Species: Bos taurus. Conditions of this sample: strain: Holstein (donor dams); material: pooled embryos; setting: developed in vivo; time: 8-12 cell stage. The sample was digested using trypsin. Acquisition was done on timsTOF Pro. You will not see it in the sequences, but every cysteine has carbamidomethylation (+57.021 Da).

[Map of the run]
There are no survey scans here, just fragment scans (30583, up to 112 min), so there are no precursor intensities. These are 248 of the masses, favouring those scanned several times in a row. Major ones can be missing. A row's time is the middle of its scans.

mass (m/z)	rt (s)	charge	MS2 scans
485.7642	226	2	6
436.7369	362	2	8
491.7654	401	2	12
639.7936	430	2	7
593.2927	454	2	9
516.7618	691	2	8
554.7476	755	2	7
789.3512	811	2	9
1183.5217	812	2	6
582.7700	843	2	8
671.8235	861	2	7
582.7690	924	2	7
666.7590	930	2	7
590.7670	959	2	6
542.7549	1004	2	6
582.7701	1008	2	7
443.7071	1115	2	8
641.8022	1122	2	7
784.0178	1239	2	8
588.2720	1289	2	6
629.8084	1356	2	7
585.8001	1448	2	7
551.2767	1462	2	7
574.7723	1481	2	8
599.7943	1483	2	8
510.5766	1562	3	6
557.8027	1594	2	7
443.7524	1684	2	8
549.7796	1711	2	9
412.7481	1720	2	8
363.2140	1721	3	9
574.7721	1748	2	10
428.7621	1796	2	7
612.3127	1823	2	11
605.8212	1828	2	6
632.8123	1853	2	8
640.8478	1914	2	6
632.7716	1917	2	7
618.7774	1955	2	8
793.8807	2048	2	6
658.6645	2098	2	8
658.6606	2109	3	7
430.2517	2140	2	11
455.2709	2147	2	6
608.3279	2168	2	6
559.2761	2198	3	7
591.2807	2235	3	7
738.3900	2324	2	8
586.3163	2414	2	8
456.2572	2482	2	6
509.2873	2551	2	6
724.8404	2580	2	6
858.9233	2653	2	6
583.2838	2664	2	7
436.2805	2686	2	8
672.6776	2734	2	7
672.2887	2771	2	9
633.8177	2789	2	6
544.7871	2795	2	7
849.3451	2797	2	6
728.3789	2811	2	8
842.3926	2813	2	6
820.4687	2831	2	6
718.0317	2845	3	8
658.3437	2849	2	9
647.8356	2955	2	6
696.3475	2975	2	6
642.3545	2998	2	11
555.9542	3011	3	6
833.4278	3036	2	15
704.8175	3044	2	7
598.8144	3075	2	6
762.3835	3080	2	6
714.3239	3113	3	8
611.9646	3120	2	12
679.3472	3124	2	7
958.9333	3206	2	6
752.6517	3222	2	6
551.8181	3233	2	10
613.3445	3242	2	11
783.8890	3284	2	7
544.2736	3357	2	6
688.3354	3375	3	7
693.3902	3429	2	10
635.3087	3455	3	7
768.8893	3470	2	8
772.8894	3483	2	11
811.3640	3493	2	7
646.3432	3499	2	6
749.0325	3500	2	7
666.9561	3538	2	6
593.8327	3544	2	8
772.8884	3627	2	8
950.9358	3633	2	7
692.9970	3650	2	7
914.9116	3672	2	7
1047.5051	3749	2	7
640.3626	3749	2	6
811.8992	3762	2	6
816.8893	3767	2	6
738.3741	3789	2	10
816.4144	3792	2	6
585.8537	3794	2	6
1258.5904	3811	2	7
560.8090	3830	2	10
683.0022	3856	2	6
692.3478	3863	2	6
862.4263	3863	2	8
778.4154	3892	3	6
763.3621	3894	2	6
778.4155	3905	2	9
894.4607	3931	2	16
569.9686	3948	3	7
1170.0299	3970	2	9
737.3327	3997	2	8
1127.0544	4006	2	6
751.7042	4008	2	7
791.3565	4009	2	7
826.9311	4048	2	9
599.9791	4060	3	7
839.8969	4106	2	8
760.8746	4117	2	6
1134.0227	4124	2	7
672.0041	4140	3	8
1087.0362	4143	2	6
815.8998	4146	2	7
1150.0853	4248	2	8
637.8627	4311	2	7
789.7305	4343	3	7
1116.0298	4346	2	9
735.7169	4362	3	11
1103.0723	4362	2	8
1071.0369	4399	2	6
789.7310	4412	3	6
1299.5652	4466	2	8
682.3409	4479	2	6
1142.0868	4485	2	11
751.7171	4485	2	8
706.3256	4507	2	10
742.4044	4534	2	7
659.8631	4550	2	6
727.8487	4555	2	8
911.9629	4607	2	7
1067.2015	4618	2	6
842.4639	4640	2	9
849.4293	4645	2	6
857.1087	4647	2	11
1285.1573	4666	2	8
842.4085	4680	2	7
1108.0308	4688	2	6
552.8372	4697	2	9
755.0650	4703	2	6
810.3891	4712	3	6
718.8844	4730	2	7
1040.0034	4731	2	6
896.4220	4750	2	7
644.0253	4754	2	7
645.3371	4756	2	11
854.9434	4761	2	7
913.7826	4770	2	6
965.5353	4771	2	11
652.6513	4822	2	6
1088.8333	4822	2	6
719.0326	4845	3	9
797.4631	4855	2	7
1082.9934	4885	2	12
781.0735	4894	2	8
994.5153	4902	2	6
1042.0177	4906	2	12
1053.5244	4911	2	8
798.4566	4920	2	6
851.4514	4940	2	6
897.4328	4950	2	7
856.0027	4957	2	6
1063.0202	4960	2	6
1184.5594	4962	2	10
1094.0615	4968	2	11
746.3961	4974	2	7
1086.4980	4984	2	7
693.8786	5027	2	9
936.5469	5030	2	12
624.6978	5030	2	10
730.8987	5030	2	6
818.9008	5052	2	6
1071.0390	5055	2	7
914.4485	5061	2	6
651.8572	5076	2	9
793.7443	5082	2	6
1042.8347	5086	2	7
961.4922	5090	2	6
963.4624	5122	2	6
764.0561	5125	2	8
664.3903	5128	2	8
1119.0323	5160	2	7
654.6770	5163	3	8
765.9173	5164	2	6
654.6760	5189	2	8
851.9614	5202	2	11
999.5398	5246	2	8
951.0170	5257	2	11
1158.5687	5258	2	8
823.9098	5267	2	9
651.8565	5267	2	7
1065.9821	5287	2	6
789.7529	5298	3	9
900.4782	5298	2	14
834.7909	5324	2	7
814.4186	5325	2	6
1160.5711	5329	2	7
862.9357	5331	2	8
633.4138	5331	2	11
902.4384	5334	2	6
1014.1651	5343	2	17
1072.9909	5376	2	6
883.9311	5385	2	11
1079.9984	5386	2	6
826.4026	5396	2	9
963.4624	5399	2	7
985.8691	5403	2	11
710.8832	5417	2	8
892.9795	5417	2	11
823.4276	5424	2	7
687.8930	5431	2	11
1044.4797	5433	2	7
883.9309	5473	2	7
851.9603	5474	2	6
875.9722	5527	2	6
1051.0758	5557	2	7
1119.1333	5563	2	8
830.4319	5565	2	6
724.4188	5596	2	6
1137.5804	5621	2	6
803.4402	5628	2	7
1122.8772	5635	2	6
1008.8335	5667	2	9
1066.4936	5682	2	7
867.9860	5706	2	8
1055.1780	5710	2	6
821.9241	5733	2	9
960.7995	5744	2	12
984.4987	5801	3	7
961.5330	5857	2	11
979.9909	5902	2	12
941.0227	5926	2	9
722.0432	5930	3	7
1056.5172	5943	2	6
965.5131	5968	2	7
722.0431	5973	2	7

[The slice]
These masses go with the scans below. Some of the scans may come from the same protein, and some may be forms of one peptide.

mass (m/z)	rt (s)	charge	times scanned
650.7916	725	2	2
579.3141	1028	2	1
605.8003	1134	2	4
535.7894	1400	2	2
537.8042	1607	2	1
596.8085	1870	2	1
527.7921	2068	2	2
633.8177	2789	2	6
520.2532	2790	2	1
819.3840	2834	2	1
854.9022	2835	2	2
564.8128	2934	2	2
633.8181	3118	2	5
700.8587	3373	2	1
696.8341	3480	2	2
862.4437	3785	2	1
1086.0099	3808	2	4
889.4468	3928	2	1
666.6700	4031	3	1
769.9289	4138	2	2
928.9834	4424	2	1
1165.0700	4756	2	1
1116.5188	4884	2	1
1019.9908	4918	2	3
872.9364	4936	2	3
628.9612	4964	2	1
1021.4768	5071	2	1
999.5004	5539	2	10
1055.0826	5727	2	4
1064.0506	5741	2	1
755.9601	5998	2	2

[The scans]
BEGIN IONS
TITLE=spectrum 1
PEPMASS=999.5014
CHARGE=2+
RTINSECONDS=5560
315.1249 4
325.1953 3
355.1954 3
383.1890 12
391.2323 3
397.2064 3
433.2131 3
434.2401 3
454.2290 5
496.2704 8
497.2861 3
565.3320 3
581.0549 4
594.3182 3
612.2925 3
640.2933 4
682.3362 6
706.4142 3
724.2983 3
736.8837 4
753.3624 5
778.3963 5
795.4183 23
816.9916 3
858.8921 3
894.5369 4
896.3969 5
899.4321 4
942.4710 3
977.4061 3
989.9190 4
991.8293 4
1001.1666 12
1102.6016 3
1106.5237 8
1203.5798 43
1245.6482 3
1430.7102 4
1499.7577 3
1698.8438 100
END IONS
Top candidate: VDVAVPDVDVHGPDWHLK
Probability correct: 0.60
Other possibilities: none of these, 0.40
Source protein: AHNAK nucleoprotein (AHNAK, A0A3Q1NE82), if the peptide is right
Assigned peaks: 778.3963 (y6-NH3+) | 795.4183 (b8+) | 1203.5798 (b12+)

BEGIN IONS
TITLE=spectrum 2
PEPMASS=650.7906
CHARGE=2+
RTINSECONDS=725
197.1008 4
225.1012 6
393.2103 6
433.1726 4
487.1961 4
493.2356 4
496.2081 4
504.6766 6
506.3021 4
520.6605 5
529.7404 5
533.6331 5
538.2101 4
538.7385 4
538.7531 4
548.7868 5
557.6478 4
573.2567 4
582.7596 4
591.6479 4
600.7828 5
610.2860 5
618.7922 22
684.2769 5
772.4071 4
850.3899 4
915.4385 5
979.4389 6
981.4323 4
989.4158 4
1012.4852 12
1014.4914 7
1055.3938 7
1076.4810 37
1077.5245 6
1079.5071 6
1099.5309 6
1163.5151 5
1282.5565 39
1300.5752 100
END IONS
Top candidate: HSPENLDDM[Oxidation]VK
Probability correct: 0.99
Other possibilities: none
Source protein: Complex I assembly factor ACAD9, mitochondrial (ACAD9, A0A3Q1MP25)
Assigned peaks: 197.1008 (a2+) | 225.1012 (b2+) | 393.2103 (y3+) | 433.1726 (b4-H2O+) | 529.7404 (y9-H2O++) | 538.7531 (y9++) | 573.2567 (y10-H2O++) | 618.7922 (precursor-CH4SO++) | 684.2769 (internal PENLDD) | 850.3899 (y7+) | 915.4385 (y8-CH4SO+) | 979.4389 (y8+) | 1012.4852 (y9-CH4SO+) | 1055.3938 (b9+) | 1076.4810 (y9+) | 1163.5151 (y10+) | 1300.5752 (precursor+)

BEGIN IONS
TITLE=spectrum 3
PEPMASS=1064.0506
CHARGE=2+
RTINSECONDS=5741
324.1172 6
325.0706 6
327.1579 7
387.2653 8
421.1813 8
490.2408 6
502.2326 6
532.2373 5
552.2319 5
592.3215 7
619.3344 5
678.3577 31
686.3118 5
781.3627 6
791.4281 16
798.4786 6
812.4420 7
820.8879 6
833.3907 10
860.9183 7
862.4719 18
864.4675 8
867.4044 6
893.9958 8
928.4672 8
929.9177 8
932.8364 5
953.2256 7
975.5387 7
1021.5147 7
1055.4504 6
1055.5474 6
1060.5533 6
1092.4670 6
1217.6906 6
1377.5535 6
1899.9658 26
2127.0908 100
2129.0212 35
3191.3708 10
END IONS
Top candidate: NLNPEDIDQLIAISGM[Oxidation]VIR
Probability correct: 0.60
Other possibilities: none of these, 0.40
Source protein: DNA replication licensing factor MCM4 (MCM4, A0AAA9S1P6), if the peptide is right
Assigned peaks: 387.2653 (y3+) | 678.3577 (y6+) | 798.4786 (y8-CH4SO+) | 862.4719 (y8+) | 1055.5474 (precursor-NH3++) | 1899.9658 (y17+)

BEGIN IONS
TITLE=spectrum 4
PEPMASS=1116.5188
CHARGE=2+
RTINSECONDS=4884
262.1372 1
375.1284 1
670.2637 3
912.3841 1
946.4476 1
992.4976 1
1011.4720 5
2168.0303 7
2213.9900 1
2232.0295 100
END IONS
Top candidate: NPEEAELEDTLNHVM[Oxidation]TVFK
Probability correct: 0.60
Other possibilities: none of these, 0.40
Source protein: Cullin-1 (LOC112446327, A0AAA9TP30), if the peptide is right
Assigned peaks: 670.2637 (b6+) | 912.3841 (b8+) | 946.4476 (y16++)

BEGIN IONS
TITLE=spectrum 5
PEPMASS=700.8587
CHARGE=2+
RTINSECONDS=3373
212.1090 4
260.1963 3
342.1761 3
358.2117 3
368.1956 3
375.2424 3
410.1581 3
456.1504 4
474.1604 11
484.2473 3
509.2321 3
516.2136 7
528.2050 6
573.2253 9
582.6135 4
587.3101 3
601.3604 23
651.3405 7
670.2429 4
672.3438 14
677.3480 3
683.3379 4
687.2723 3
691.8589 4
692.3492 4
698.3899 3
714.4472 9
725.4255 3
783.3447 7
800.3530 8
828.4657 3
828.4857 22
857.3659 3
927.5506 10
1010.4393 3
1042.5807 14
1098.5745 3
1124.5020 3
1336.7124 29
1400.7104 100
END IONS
Top candidate: GPGM[Oxidation]DVNLGGLNLK
Probability correct: 0.98
Other possibilities: none
Source protein: AHNAK nucleoprotein (AHNAK, A0A3Q1NE82)
Assigned peaks: 260.1963 (y2+) | 342.1761 (internal NLGG) | 456.1504 (b5-H2O+) | 474.1604 (b5+) | 509.2321 (b6-CH4SO+) | 573.2253 (b6+) | 601.3604 (y6+) | 670.2429 (b7-NH3+) | 672.3438 (y13++) | 687.2723 (b7+) | 691.8589 (precursor-H2O++) | 692.3492 (precursor-NH3++) | 714.4472 (y7+) | 800.3530 (b8+) | 828.4857 (y8+) | 857.3659 (b9+) | 927.5506 (y9+) | 1010.4393 (b11-NH3+) | 1042.5807 (y10+) | 1124.5020 (b12-NH3+) | 1400.7104 (precursor+)

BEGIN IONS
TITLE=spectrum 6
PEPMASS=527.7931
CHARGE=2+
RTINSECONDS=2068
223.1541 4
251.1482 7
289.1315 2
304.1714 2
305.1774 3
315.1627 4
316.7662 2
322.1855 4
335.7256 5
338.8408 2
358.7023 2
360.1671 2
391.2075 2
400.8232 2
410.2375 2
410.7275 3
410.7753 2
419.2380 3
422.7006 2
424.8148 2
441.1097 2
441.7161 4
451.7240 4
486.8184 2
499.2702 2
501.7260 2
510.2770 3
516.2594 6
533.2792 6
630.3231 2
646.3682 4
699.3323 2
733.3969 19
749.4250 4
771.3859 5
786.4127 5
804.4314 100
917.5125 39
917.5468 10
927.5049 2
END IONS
Top candidate: HLASLNLMR
Probability correct: 0.99
Other possibilities: none
Source protein: NACHT, LRR and PYD domains-containing protein 5 (NLRP5, Q647I9)
Assigned peaks: 223.1541 (a2+) | 251.1482 (b2+) | 289.1315 (y2-NH3+) | 304.1714 (b3-H2O+) | 315.1627 (internal SLN) | 322.1855 (b3+) | 391.2075 (b4-H2O+) | 419.2380 (y3+) | 516.2594 (y4-NH3+) | 533.2792 (y4+) | 646.3682 (y5+) | 733.3969 (y6+) | 749.4250 (b7+) | 786.4127 (y7-H2O+) | 804.4314 (y7+) | 917.5125 (y8+)

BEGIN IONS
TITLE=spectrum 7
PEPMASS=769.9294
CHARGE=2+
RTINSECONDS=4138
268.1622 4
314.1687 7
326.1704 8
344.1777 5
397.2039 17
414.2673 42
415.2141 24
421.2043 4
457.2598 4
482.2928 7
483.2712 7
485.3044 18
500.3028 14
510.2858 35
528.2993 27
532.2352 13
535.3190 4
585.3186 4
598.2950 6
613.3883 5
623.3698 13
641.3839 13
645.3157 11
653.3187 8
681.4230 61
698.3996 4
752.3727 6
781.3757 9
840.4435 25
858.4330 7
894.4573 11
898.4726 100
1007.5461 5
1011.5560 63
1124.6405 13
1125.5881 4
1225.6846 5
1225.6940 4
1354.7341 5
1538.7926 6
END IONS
Top candidate: ALETLLGCPVAPVAK
Probability correct: 0.99
Other possibilities: none
Source protein: a variant or close relative of NACHT, LRR and PYD domains-containing protein 5 (NLRP5, Q647I9)
Assigned peaks: 268.1622 (internal PVA) | 314.1687 (b3+) | 326.1704 (internal LET-H2O) | 344.1777 (internal LET) | 397.2039 (b4-H2O+) | 414.2673 (y4+) | 415.2141 (b4+) | 457.2598 (internal LETL) | 485.3044 (y5+) | 500.3028 (a5+) | 510.2858 (b5-H2O+) | 528.2993 (b5+) | 535.3190 (internal PVAPVA) | 613.3883 (a6+) | 623.3698 (b6-H2O+) | 641.3839 (b6+) | 681.4230 (y7+) | 698.3996 (b7+) | 858.4330 (b8+) | 898.4726 (y9+) | 1011.5560 (y10+) | 1124.6405 (y11+) | 1125.5881 (b11+) | 1225.6940 (y12+) | 1354.7341 (y13+)

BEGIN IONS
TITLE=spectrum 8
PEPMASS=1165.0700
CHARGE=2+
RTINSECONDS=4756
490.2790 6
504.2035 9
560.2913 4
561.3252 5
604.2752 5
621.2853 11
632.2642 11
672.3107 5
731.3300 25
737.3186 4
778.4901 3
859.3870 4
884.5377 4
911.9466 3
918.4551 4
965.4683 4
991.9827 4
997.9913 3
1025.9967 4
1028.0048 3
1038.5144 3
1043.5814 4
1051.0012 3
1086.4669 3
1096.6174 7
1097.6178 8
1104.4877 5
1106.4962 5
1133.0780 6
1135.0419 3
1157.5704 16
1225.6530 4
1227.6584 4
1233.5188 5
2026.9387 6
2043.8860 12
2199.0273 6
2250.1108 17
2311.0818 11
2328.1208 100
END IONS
Top candidate: DQM[Oxidation]LQVQSSAEPDPLLATLEK
Probability correct: 0.90
Other possibilities: none
Source protein: Protein phosphatase 6 regulatory subunit 3 (PPP6R3, A0A3Q1MMR9)
Assigned peaks: 490.2790 (y4+) | 504.2035 (b4+) | 561.3252 (y5+) | 632.2642 (b5+) | 731.3300 (b6+) | 859.3870 (b7+) | 884.5377 (y8+) | 1086.4669 (b10-H2O+) | 1096.6174 (y10+) | 1097.6178 (y10+ M+1) | 1104.4877 (b10+) | 1133.0780 (precursor-CH4SO++) | 1225.6530 (y11+) | 1233.5188 (b11+)

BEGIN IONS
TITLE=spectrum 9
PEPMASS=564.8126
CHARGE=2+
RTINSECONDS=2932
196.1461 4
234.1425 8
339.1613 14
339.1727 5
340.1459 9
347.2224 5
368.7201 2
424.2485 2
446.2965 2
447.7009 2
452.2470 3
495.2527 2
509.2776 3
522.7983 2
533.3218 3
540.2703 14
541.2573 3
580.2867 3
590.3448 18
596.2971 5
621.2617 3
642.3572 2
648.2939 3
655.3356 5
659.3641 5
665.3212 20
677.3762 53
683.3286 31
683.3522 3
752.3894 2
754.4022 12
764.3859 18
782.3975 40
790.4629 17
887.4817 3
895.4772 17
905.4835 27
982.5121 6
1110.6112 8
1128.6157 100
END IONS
Top candidate: no confident match

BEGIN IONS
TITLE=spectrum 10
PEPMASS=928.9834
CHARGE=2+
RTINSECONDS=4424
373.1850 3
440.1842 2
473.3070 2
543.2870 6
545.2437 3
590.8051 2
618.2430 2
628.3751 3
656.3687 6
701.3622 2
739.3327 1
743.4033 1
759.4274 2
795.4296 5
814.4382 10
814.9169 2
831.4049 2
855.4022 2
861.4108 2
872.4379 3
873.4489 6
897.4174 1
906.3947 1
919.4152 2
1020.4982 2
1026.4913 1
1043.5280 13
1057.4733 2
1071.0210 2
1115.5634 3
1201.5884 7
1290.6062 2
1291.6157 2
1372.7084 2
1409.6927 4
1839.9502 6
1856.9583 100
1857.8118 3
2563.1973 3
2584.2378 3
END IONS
Top candidate: LPQFGISAPGSDVDINVK
Probability correct: 0.90
Other possibilities: none
Source protein: AHNAK nucleoprotein (AHNAK, A0A3Q1NE82)
Assigned peaks: 373.1850 (internal PQF) | 473.3070 (y4+) | 543.2870 (b5+) | 628.3751 (a6+) | 656.3687 (b6+) | 743.4033 (b7+) | 814.4382 (b8+) | 814.9169 (y16-H2O++) | 872.4379 (y17++) | 1026.4913 (y10-NH3+) | 1043.5280 (y10+) | 1201.5884 (y12+) | 1856.9583 (precursor+)

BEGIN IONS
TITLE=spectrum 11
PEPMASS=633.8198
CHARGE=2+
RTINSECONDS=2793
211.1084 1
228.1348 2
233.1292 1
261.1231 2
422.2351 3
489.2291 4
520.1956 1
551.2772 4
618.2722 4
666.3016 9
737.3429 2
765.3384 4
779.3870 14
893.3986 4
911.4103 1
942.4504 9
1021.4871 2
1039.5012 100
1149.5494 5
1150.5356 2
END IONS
Top candidate: VQPYLDEFQK
Probability correct: 0.99
Other possibilities: none
Source protein: Apolipoprotein A-I (APOA1, P15497)
Assigned peaks: 211.1084 (b2-NH3+) | 228.1348 (b2+) | 261.1231 (internal PY) | 422.2351 (y3+) | 489.2291 (internal PYLD) | 520.1956 (internal DEFQ) | 551.2772 (y4+) | 618.2722 (internal PYLDE) | 666.3016 (y5+) | 765.3384 (internal PYLDEF) | 779.3870 (y6+) | 942.4504 (y7+) | 1021.4871 (y8-H2O+) | 1039.5012 (y8+) | 1149.5494 (y9-H2O+) | 1150.5356 (y9-NH3+)

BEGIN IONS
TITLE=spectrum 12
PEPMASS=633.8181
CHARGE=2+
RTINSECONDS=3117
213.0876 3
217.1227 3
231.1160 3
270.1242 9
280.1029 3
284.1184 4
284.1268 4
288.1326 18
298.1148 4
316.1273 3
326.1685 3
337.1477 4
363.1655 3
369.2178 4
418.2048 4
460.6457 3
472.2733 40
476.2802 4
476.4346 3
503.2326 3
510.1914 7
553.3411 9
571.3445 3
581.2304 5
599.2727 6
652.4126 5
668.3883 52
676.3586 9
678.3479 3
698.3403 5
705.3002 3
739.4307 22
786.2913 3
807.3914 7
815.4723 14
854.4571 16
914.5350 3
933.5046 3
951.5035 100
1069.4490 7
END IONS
Top candidate: EWPDAPVPVEK
Probability correct: 0.99
Other possibilities: none
Source protein: NACHT, LRR and PYD domains-containing protein 5 (NLRP5, Q647I9)
Assigned peaks: 213.0876 (internal PD) | 288.1326 (a2+) | 298.1148 (b2-H2O+) | 316.1273 (b2+) | 326.1685 (internal PVE) | 472.2733 (y4+) | 510.1914 (b4-H2O+) | 571.3445 (y5+) | 581.2304 (b5-H2O+) | 668.3883 (y6+) | 739.4307 (y7+) | 854.4571 (y8+) | 933.5046 (y9-H2O+) | 951.5035 (y9+)

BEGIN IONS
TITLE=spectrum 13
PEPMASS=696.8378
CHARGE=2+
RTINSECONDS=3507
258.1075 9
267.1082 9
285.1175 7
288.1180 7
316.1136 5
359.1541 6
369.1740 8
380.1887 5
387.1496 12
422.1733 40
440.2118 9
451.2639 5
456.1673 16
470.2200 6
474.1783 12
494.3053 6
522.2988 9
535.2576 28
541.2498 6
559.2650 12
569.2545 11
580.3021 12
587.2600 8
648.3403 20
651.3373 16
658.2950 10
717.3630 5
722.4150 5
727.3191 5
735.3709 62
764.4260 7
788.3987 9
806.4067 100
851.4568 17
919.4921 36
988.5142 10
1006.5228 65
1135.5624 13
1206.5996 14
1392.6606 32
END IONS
Top candidate: ADAESLASLLHEH
Probability correct: 0.99
Other possibilities: none
Source protein: NACHT, LRR and PYD domains-containing protein 5 (NLRP5, Q647I9)
Assigned peaks: 258.1075 (b3+) | 267.1082 (y2-H2O+) | 285.1175 (y2+) | 288.1180 (internal AES) | 316.1136 (internal DAE) | 359.1541 (a4+) | 380.1887 (internal LHE) | 387.1496 (b4+) | 422.1733 (y3+) | 451.2639 (internal SLLH) | 456.1673 (b5-H2O+) | 474.1783 (b5+) | 535.2576 (y4+) | 559.2650 (a6+) | 569.2545 (b6-H2O+) | 587.2600 (b6+) | 648.3403 (y5+) | 658.2950 (b7+) | 717.3630 (y6-H2O+) | 727.3191 (b8-H2O+) | 735.3709 (y6+) | 788.3987 (y7-H2O+) | 806.4067 (y7+) | 919.4921 (y8+) | 988.5142 (y9-H2O+) | 1006.5228 (y9+) | 1135.5624 (y10+) | 1206.5996 (y11+) | 1392.6606 (precursor+)

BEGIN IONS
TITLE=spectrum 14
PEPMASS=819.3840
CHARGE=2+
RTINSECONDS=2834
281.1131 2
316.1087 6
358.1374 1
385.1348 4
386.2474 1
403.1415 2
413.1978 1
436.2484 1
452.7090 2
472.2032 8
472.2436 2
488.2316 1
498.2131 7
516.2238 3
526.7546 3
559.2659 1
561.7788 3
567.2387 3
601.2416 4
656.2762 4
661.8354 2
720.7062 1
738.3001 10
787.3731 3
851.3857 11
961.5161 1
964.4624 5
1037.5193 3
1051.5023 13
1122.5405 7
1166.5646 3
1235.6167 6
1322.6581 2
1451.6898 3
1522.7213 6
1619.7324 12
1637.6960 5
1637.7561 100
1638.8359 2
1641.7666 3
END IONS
Top candidate: DAESLASLLHEHCR
Probability correct: 0.99
Other possibilities: none
Source protein: NACHT, LRR and PYD domains-containing protein 5 (NLRP5, Q647I9)
Assigned peaks: 316.1087 (b3+) | 385.1348 (b4-H2O+) | 403.1415 (b4+) | 472.2032 (y3+) | 488.2316 (a5+) | 498.2131 (b5-H2O+) | 516.2238 (b5+) | 561.7788 (y9++) | 601.2416 (y4+) | 656.2762 (b7-H2O+) | 661.8354 (y11++) | 738.3001 (y5+) | 787.3731 (b8+) | 851.3857 (y6+) | 964.4624 (y7+) | 1037.5193 (b10+) | 1051.5023 (y8+) | 1122.5405 (y9+) | 1166.5646 (b11+) | 1235.6167 (y10+) | 1322.6581 (y11+) | 1451.6898 (y12+) | 1522.7213 (y13+) | 1637.7561 (precursor+)

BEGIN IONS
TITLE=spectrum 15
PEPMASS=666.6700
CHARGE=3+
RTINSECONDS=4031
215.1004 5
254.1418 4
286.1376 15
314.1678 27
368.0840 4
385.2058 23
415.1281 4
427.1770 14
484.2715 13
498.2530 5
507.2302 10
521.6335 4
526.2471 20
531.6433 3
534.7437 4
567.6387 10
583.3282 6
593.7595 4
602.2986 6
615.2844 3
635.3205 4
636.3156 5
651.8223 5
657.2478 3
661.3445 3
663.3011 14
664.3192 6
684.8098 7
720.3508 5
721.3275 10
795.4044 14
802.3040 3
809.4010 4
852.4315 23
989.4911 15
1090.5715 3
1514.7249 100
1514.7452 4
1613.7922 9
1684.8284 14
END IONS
Top candidate: VDVAVPDVDVHGPDWHLK
Probability correct: 0.99
Other possibilities: none
Source protein: AHNAK nucleoprotein (AHNAK, A0A3Q1NE82)
Assigned peaks: 215.1004 (b2+) | 286.1376 (internal DVA) | 314.1678 (b3+) | 385.2058 (b4+) | 427.1770 (internal PDVD) | 484.2715 (b5+) | 526.2471 (internal PDVDV) | 583.3282 (y4+) | 602.2986 (b12++) | 651.8223 (y11++) | 663.3011 (internal PDVDVH) | 795.4044 (y6+) | 852.4315 (y7+) | 989.4911 (y8+) | 1514.7452 (y13+) | 1613.7922 (y14+) | 1684.8284 (y15+)

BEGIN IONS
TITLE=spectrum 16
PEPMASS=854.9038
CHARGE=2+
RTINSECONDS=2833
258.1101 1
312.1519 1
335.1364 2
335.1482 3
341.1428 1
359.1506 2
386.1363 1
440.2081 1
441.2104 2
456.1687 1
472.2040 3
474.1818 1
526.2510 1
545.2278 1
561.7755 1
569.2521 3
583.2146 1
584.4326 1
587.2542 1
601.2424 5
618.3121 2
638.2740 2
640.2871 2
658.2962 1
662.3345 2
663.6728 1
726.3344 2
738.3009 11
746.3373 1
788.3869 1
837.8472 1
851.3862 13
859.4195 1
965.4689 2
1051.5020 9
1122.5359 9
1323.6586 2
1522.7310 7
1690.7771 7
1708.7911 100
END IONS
Compared with scan 14, this peptide measures about 71.04 Da heavier. Shared peaks include scan 14's y3+, y4+, y5+, y6+, y8+, y9+, y9++ and y13+. Shifted by that mass: scan 14's b4+ to 474.1818 (b5+ here), b5+ to 587.2542 (b6+ here).
Top candidate: ADAESLASLLHEHCR
Probability correct: 0.99
Other possibilities: none
Source protein: NACHT, LRR and PYD domains-containing protein 5 (NLRP5, Q647I9)
Assigned peaks: 258.1101 (b3+) | 335.1482 (y2+) | 456.1687 (b5-H2O+) | 472.2040 (y3+) | 474.1818 (b5+) | 526.2510 (y8++) | 561.7755 (y9++) | 569.2521 (b6-H2O+) | 587.2542 (b6+) | 601.2424 (y4+) | 618.3121 (y10++) | 640.2871 (b7-H2O+) | 658.2962 (b7+) | 738.3009 (y5+) | 851.3862 (y6+) | 1051.5020 (y8+) | 1122.5359 (y9+) | 1522.7310 (y13+) | 1708.7911 (precursor+)

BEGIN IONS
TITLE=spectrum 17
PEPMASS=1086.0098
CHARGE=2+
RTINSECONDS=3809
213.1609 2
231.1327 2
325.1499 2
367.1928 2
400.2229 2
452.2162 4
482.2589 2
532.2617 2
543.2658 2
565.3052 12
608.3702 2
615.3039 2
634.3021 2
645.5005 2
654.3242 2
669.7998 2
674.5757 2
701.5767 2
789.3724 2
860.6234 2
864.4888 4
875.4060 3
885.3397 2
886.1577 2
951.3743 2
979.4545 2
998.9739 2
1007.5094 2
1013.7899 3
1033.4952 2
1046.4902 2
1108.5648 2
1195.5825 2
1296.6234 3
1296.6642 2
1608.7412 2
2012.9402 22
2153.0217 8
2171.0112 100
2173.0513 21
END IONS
Top candidate: SAPSLSTCATSEDSLVLYNR
Probability correct: 0.90
Other possibilities: none
Source protein: Bifunctional glutamate/proline--tRNA ligase (EPRS1, A0AAA9TMZ2)
Assigned peaks: 325.1499 (b4-H2O+) | 452.2162 (y3+) | 543.2658 (b6+) | 565.3052 (y4+) | 864.4888 (y7+) | 875.4060 (b9+) | 1033.4952 (y19-H2O++) | 1108.5648 (y9+) | 1195.5825 (y10+) | 1296.6234 (y11+) | 2012.9402 (y18+) | 2171.0112 (precursor+)

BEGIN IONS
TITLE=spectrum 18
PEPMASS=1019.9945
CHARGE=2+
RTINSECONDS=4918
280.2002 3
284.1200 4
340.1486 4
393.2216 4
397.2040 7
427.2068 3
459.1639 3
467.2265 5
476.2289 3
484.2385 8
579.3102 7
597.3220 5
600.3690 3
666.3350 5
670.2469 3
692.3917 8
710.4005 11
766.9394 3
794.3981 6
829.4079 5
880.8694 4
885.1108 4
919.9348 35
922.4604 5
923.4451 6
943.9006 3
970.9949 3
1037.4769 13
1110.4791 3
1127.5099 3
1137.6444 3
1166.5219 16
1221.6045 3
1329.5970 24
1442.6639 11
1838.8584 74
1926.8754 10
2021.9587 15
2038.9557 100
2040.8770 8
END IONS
Top candidate: SLPADILYEDQQCLAFR
Probability correct: 0.99
Other possibilities: none
Source protein: Adenosine 5'-monophosphoramidase HINT2 (HINT2, Q8SQ21)
Assigned peaks: 284.1200 (internal PAD) | 393.2216 (y3+) | 397.2040 (internal LPAD) | 484.2385 (b5+) | 579.3102 (b6-H2O+) | 597.3220 (b6+) | 666.3350 (y5+) | 692.3917 (b7-H2O+) | 710.4005 (b7+) | 794.3981 (y6+) | 919.9348 (y15++) | 922.4604 (y7+) | 1037.4769 (y8+) | 1166.5219 (y9+) | 1329.5970 (y10+) | 1442.6639 (y11+) | 1838.8584 (y15+)

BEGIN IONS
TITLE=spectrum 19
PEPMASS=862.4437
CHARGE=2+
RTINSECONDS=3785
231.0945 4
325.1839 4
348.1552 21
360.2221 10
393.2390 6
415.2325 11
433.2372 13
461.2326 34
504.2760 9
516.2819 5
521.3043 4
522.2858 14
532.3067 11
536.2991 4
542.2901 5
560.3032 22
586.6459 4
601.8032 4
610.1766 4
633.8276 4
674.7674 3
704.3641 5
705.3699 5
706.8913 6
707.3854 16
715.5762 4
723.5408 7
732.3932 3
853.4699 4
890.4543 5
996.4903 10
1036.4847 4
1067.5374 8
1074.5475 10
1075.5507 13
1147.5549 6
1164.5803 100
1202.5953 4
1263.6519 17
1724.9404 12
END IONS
Top candidate: EAFIVPAYTEQSQIK
Probability correct: 0.90
Other possibilities: none
Source protein: Gamma-secretase subunit PEN-2 (PSENEN, Q5G235)
Assigned peaks: 231.0945 (internal TE) | 348.1552 (b3+) | 461.2326 (b4+) | 532.3067 (a5+) | 542.2901 (b5-H2O+) | 560.3032 (b5+) | 732.3932 (y6+) | 996.4903 (y8+) | 1067.5374 (y9+) | 1147.5549 (y10-NH3+) | 1164.5803 (y10+) | 1263.6519 (y11+)

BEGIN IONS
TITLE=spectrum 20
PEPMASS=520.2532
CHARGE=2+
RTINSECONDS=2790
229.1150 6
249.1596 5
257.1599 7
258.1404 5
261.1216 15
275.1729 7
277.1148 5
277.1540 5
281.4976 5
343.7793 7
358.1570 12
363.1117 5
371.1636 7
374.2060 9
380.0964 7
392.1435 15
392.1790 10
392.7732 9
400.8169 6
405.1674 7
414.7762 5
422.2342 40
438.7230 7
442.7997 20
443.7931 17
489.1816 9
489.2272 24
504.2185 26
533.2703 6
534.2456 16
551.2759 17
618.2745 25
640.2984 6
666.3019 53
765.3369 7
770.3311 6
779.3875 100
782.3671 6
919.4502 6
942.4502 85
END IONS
Compared with scan 11, this peptide measures about 227.13 Da lighter. Shared peaks include scan 11's y3+, y4+, y5+, y6+ and y7+.
Top candidate: PYLDEFQK
Probability correct: 0.99
Other possibilities: none
Source protein: Apolipoprotein A-I (APOA1, P15497)
Assigned peaks: 229.1150 (internal LD) | 249.1596 (internal YL-CO) | 257.1599 (y2-H2O+) | 258.1404 (y2-NH3+) | 261.1216 (b2+) | 275.1729 (y2+) | 277.1148 (internal EF) | 277.1540 (internal YL) | 358.1570 (internal LDE) | 374.2060 (b3+) | 392.1435 (internal DEF) | 392.1790 (internal YLD) | 422.2342 (y3+) | 489.2272 (b4+) | 533.2703 (y4-H2O+) | 534.2456 (y4-NH3+) | 551.2759 (y4+) | 618.2745 (b5+) | 666.3019 (y5+) | 765.3369 (b6+) | 779.3875 (y6+) | 942.4502 (y7+)

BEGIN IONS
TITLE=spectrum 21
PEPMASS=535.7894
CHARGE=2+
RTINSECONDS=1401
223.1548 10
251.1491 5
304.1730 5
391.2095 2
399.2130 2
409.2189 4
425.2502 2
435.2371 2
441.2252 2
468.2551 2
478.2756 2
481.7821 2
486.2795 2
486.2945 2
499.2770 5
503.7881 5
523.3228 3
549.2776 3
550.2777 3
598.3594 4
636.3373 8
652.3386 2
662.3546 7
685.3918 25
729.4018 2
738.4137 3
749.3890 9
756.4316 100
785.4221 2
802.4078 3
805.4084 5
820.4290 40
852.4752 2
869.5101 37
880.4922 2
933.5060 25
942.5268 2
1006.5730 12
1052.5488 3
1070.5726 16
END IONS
Against scan 6, this peptide measures about 15.99 Da heavier. Recurring here: scan 6's b2+. Shifted by that mass: scan 6's y3+ to 435.2371, y4+ to 549.2776, y5+ to 662.3546, y6+ to 749.3890, y7+ to 820.4290.
Top candidate: HLASLNLM[Oxidation]R
Probability correct: 0.99
Other possibilities: none
Source protein: NACHT, LRR and PYD domains-containing protein 5 (NLRP5, Q647I9)
Assigned peaks: 223.1548 (a2+) | 251.1491 (b2+) | 304.1730 (b3-H2O+) | 391.2095 (b4-H2O+) | 409.2189 (b4+) | 435.2371 (y3+) | 503.7881 (precursor-CH4SO++) | 549.2776 (y4+) | 598.3594 (y5-CH4SO+) | 636.3373 (b6+) | 662.3546 (y5+) | 685.3918 (y6-CH4SO+) | 749.3890 (y6+) | 756.4316 (y7-CH4SO+) | 802.4078 (y7-H2O+) | 820.4290 (y7+) | 869.5101 (y8-CH4SO+) | 933.5060 (y8+) | 1070.5726 (precursor+)

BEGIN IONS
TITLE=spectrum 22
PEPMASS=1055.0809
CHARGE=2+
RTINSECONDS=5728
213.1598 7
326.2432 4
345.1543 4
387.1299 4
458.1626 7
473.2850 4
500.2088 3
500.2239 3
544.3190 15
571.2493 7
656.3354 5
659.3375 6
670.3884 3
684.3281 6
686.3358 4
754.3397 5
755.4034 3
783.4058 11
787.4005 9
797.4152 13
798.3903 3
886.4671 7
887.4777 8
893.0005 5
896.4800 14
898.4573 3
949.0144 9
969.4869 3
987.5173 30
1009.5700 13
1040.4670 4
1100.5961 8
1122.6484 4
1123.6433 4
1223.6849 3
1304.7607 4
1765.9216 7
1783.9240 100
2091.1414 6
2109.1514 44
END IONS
Top candidate: VLLPECALLLTVQDAGLQR
Probability correct: 0.99
Other possibilities: none
Source protein: NACHT, LRR and PYD domains-containing protein 5 (NLRP5, Q647I9)
Assigned peaks: 213.1598 (b2+) | 326.2432 (b3+) | 345.1543 (internal CAL) | 387.1299 (internal PEC) | 473.2850 (y4+) | 544.3190 (y5+) | 571.2493 (internal PECAL) | 659.3375 (y6+) | 755.4034 (a7+) | 783.4058 (b7+) | 787.4005 (y7+) | 886.4671 (y8+) | 896.4800 (b8+) | 949.0144 (y17++) | 969.4869 (y9-H2O+) | 987.5173 (y9+) | 1009.5700 (b9+) | 1100.5961 (y10+) | 1122.6484 (b10+) | 1123.6433 (b10+ M+1) | 1223.6849 (b11+) | 1304.7607 (b12-H2O+) | 1765.9216 (y16-H2O+) | 1783.9240 (y16+) | 2109.1514 (precursor+)

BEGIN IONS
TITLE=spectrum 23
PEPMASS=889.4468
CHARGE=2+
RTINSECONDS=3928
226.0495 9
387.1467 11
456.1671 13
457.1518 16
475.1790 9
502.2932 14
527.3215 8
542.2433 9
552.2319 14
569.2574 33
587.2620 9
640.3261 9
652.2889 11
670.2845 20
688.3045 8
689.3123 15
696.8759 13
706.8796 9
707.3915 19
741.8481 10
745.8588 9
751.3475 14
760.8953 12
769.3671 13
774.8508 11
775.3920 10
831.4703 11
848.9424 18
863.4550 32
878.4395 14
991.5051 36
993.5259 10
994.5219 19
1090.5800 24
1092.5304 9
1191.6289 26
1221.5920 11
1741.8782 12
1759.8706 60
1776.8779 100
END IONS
Top candidate: QEESITVQTM[Oxidation]IDVLR
Probability correct: 0.99
Other possibilities: none
Source protein: Secernin-1 (SCRN1, P83939)
Assigned peaks: 387.1467 (b3+) | 456.1671 (b4-H2O+) | 457.1518 (b4-NH3+) | 502.2932 (y4+) | 587.2620 (b5+) | 688.3045 (b6+) | 760.8953 (y13++) | 769.3671 (b7-H2O+) | 863.4550 (y7+) | 991.5051 (y8+) | 1090.5800 (y9+) | 1191.6289 (y10+)

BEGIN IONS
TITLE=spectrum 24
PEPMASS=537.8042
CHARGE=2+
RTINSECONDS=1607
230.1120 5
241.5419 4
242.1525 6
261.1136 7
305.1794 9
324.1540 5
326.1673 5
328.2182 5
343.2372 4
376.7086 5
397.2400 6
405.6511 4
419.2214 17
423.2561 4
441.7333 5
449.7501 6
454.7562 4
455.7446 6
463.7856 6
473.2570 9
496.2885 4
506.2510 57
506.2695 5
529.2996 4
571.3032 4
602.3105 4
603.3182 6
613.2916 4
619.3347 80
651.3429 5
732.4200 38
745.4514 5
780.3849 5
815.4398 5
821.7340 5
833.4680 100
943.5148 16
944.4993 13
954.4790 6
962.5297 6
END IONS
Top candidate: LQTILSNSAK
Probability correct: 0.99
Other possibilities: none
Source protein: Ganglioside GM2 activator (GM2A, E1BI28)
Assigned peaks: 230.1120 (internal QT) | 305.1794 (y3+) | 326.1673 (b3-NH3+) | 328.2182 (internal TIL) | 419.2214 (y4+) | 506.2510 (y5+) | 529.2996 (precursor-NH3++) | 602.3105 (y6-NH3+) | 619.3347 (y6+) | 732.4200 (y7+) | 833.4680 (y8+) | 943.5148 (y9-H2O+) | 944.4993 (y9-NH3+)

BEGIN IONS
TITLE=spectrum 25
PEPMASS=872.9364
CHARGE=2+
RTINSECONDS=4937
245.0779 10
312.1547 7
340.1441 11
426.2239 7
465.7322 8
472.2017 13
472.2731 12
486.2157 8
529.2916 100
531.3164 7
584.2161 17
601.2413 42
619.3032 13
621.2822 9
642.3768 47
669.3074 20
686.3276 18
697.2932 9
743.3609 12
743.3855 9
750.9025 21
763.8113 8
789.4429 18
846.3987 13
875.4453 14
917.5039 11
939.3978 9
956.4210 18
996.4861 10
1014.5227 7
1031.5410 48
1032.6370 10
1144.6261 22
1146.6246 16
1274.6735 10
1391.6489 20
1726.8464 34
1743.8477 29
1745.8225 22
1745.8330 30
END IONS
Top candidate: DELNEINQFLGPVEK
Probability correct: 0.99
Other possibilities: none
Source protein: Complex I assembly factor ACAD9, mitochondrial (ACAD9, A0A3Q1MP25)
Assigned peaks: 245.0779 (b2+) | 340.1441 (b3-H2O+) | 472.2017 (b4+) | 472.2731 (y4+) | 486.2157 (internal ELNE) | 529.2916 (y5+) | 584.2161 (b5-NH3+) | 601.2413 (b5+) | 642.3768 (y6+) | 697.2932 (b6-NH3+) | 750.9025 (y13++) | 789.4429 (y7+) | 917.5039 (y8+) | 939.3978 (b8-NH3+) | 956.4210 (b8+) | 1014.5227 (y9-NH3+) | 1031.5410 (y9+) | 1144.6261 (y10+)

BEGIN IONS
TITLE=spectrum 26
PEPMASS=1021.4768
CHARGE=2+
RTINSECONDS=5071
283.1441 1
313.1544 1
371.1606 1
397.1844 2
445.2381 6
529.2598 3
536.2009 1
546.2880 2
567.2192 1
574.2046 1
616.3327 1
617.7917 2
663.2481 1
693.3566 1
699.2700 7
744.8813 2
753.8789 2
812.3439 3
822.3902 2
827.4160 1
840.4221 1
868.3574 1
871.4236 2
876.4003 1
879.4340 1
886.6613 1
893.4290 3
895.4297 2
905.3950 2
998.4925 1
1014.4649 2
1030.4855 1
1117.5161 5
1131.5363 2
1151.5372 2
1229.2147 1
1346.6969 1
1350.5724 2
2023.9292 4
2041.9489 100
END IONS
Top candidate: DWSFYLLSHAEFTPNSK
Probability correct: 0.99
Other possibilities: none
Source protein: Beta-2-microglobulin (B2M, P01888)
Assigned peaks: 445.2381 (y4+) | 529.2598 (y5-NH3+) | 536.2009 (b4+) | 546.2880 (y5+) | 693.3566 (y6+) | 699.2700 (b5+) | 744.8813 (y13-H2O++) | 753.8789 (y13++) | 812.3439 (b6+) | 822.3902 (y7+) | 827.4160 (y14++) | 876.4003 (y8-NH3+) | 893.4290 (y8+) | 1030.4855 (y9+) | 1117.5161 (y10+) | 1131.5363 (b9-H2O+) | 2041.9489 (precursor+)

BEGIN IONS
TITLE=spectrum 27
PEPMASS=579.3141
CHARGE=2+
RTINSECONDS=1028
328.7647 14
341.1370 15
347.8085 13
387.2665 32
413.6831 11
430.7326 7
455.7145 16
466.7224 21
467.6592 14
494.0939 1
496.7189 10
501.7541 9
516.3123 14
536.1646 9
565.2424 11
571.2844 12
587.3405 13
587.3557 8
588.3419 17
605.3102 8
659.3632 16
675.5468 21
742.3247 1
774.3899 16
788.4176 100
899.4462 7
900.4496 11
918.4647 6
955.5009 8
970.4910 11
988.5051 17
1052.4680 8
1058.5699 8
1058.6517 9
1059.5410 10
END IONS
Top candidate: VAAQNSAEVIR
Probability correct: 0.99
Other possibilities: none
Source protein: Stanniocalcin-1 (STC1, Q9N0T1)
Assigned peaks: 387.2665 (y3+) | 516.3123 (y4+) | 571.2844 (b6+) | 587.3557 (y5+) | 788.4176 (y7+) | 899.4462 (y8-NH3+) | 970.4910 (y9-NH3+) | 1058.5699 (y10+)

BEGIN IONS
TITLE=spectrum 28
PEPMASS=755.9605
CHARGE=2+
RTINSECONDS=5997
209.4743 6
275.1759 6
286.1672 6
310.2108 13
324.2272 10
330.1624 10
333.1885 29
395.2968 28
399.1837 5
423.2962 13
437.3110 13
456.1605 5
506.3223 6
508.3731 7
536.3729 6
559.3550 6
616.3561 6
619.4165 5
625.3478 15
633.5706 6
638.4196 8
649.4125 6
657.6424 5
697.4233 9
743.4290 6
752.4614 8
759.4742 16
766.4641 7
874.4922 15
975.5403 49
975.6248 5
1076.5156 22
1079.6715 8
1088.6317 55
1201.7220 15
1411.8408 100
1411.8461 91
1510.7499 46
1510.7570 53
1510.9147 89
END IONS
Top candidate: VPLLLTDLSLLWK
Probability correct: 0.99
Other possibilities: none
Source protein: Trafficking protein particle complex subunit 8 (TRAPPC8, A0A3Q1N5L8)
Assigned peaks: 310.2108 (b3+) | 324.2272 (internal PLL) | 330.1624 (internal LTD) | 333.1885 (y2+) | 395.2968 (a4+) | 423.2962 (b4+) | 437.3110 (internal PLLL) | 536.3729 (b5+) | 559.3550 (y4+) | 619.4165 (b6-H2O+) | 697.4233 (y12-H2O++) | 752.4614 (b7+) | 759.4742 (y6+) | 874.4922 (y7+) | 975.5403 (y8+) | 1088.6317 (y9+) | 1201.7220 (y10+) | 1411.8461 (y12+) | 1510.9147 (precursor+)

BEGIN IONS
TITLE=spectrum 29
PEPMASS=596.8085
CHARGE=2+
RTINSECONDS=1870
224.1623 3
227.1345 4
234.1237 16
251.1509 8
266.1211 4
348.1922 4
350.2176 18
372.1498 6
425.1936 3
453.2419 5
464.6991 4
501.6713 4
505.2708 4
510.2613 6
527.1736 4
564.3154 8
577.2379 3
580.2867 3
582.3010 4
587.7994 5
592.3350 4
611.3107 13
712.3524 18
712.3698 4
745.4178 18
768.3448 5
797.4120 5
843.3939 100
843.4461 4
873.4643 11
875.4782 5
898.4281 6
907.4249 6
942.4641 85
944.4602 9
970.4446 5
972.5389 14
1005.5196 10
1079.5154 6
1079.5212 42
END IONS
Top candidate: IHVMTTFSTR
Probability correct: 0.99
Other possibilities: none
Source protein: NACHT, LRR and PYD domains-containing protein 5 (NLRP5, Q647I9)
Assigned peaks: 251.1509 (b2+) | 350.2176 (b3+) | 510.2613 (y4+) | 582.3010 (b5+) | 587.7994 (precursor-H2O++) | 611.3107 (y5+) | 712.3698 (y6+) | 843.3939 (y7+) | 942.4641 (y8+) | 1079.5212 (y9+)

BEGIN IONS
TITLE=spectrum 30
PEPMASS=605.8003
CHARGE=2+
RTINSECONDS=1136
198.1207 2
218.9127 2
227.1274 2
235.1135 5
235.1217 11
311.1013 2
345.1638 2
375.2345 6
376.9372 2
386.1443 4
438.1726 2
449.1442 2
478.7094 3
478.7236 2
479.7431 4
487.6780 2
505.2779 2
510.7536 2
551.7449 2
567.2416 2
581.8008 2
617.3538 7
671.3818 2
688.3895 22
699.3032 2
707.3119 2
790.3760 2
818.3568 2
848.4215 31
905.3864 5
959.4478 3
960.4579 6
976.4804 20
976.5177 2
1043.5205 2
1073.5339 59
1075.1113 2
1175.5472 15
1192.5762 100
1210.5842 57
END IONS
Top candidate: HPQCALESLR
Probability correct: 0.99
Other possibilities: none
Source protein: NACHT, LRR and PYD domains-containing protein 5 (NLRP5, Q647I9)
Assigned peaks: 235.1217 (b2+) | 345.1638 (b3-H2O+) | 375.2345 (y3+) | 386.1443 (internal PQC) | 479.7431 (y8-H2O++) | 617.3538 (y5+) | 671.3818 (y6-NH3+) | 688.3895 (y6+) | 699.3032 (internal PQCALE) | 707.3119 (b6+) | 818.3568 (b7-H2O+) | 848.4215 (y7+) | 905.3864 (b8-H2O+) | 959.4478 (y8-NH3+) | 976.4804 (y8+) | 1073.5339 (y9+) | 1210.5842 (precursor+)

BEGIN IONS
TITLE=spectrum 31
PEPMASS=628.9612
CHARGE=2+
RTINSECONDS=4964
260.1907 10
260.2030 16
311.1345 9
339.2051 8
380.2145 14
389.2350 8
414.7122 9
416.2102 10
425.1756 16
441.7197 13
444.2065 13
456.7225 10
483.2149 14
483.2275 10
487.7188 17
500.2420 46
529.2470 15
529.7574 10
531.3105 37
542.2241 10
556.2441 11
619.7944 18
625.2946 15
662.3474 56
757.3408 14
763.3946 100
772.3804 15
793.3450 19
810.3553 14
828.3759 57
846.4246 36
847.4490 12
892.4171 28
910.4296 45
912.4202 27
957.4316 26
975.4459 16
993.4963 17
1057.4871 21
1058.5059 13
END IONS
Top candidate: no reliable match

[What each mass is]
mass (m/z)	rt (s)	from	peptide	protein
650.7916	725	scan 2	HSPENLDDM[Oxidation]VK	ACAD9
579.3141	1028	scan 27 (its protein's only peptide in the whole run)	VAAQNSAEVIR	STC1 (rests on one peptide)
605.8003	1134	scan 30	HPQCALESLR	NLRP5
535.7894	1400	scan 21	HLASLNLM[Oxidation]R	NLRP5
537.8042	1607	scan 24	LQTILSNSAK	GM2A
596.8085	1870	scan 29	IHVMTTFSTR	NLRP5
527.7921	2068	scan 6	HLASLNLMR	NLRP5
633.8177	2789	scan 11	VQPYLDEFQK	APOA1
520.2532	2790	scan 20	PYLDEFQK	APOA1
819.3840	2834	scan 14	DAESLASLLHEHCR	NLRP5
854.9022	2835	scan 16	ADAESLASLLHEHCR	NLRP5
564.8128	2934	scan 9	unknown	-
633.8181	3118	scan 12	EWPDAPVPVEK	NLRP5
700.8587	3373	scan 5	GPGM[Oxidation]DVNLGGLNLK	AHNAK
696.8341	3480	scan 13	ADAESLASLLHEH	NLRP5
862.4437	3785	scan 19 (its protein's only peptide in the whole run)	EAFIVPAYTEQSQIK	PSENEN (rests on one peptide)
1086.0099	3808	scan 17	SAPSLSTCATSEDSLVLYNR	EPRS1
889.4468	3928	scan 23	QEESITVQTM[Oxidation]IDVLR	SCRN1
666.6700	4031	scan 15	VDVAVPDVDVHGPDWHLK	AHNAK
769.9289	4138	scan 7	ALETLLGCPVAPVAK	a variant or close relative of NLRP5
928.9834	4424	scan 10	LPQFGISAPGSDVDINVK	AHNAK
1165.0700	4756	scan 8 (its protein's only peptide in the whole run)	DQM[Oxidation]LQVQSSAEPDPLLATLEK	PPP6R3 (rests on one peptide)
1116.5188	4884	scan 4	NPEEAELEDTLNHVM[Oxidation]TVFK (uncertain)	Cullin-1 (A0AAA9TP30), if the peptide is right
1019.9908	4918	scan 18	SLPADILYEDQQCLAFR	HINT2
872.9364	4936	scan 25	DELNEINQFLGPVEK	ACAD9
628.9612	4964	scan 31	unknown	-
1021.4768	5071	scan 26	DWSFYLLSHAEFTPNSK	B2M
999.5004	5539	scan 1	VDVAVPDVDVHGPDWHLK (uncertain)	AHNAK, if the peptide is right
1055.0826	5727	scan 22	VLLPECALLLTVQDAGLQR	NLRP5
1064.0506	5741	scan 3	NLNPEDIDQLIAISGM[Oxidation]VIR (uncertain)	MCM4, if the peptide is right
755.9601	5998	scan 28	VPLLLTDLSLLWK	TRAPPC8

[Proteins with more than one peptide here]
- Scans 2 and 25: 2 peptides of Complex I assembly factor ACAD9, mitochondrial (ACAD9, A0A3Q1MP25). These scans cover residues 61-75 and 588-598 of its 620 residues.
- Scans 5, 10 and 15: 3 peptides of AHNAK nucleoprotein (AHNAK, A0A3Q1NE82). These scans cover residues 2544-2561, 5150-5167 and 5177-5190 of its 5640 residues. Scan 1 may belong here too.
- Scans 6, 7, 12, 13, 14, 16, 21, 22, 29 and 30: 9 peptides of NACHT, LRR and PYD domains-containing protein 5 (NLRP5, Q647I9) or of its close relatives.
- Scans 11 and 20: 2 peptides of Apolipoprotein A-I (APOA1, P15497). These scans cover residues 120-129 of its 265 residues.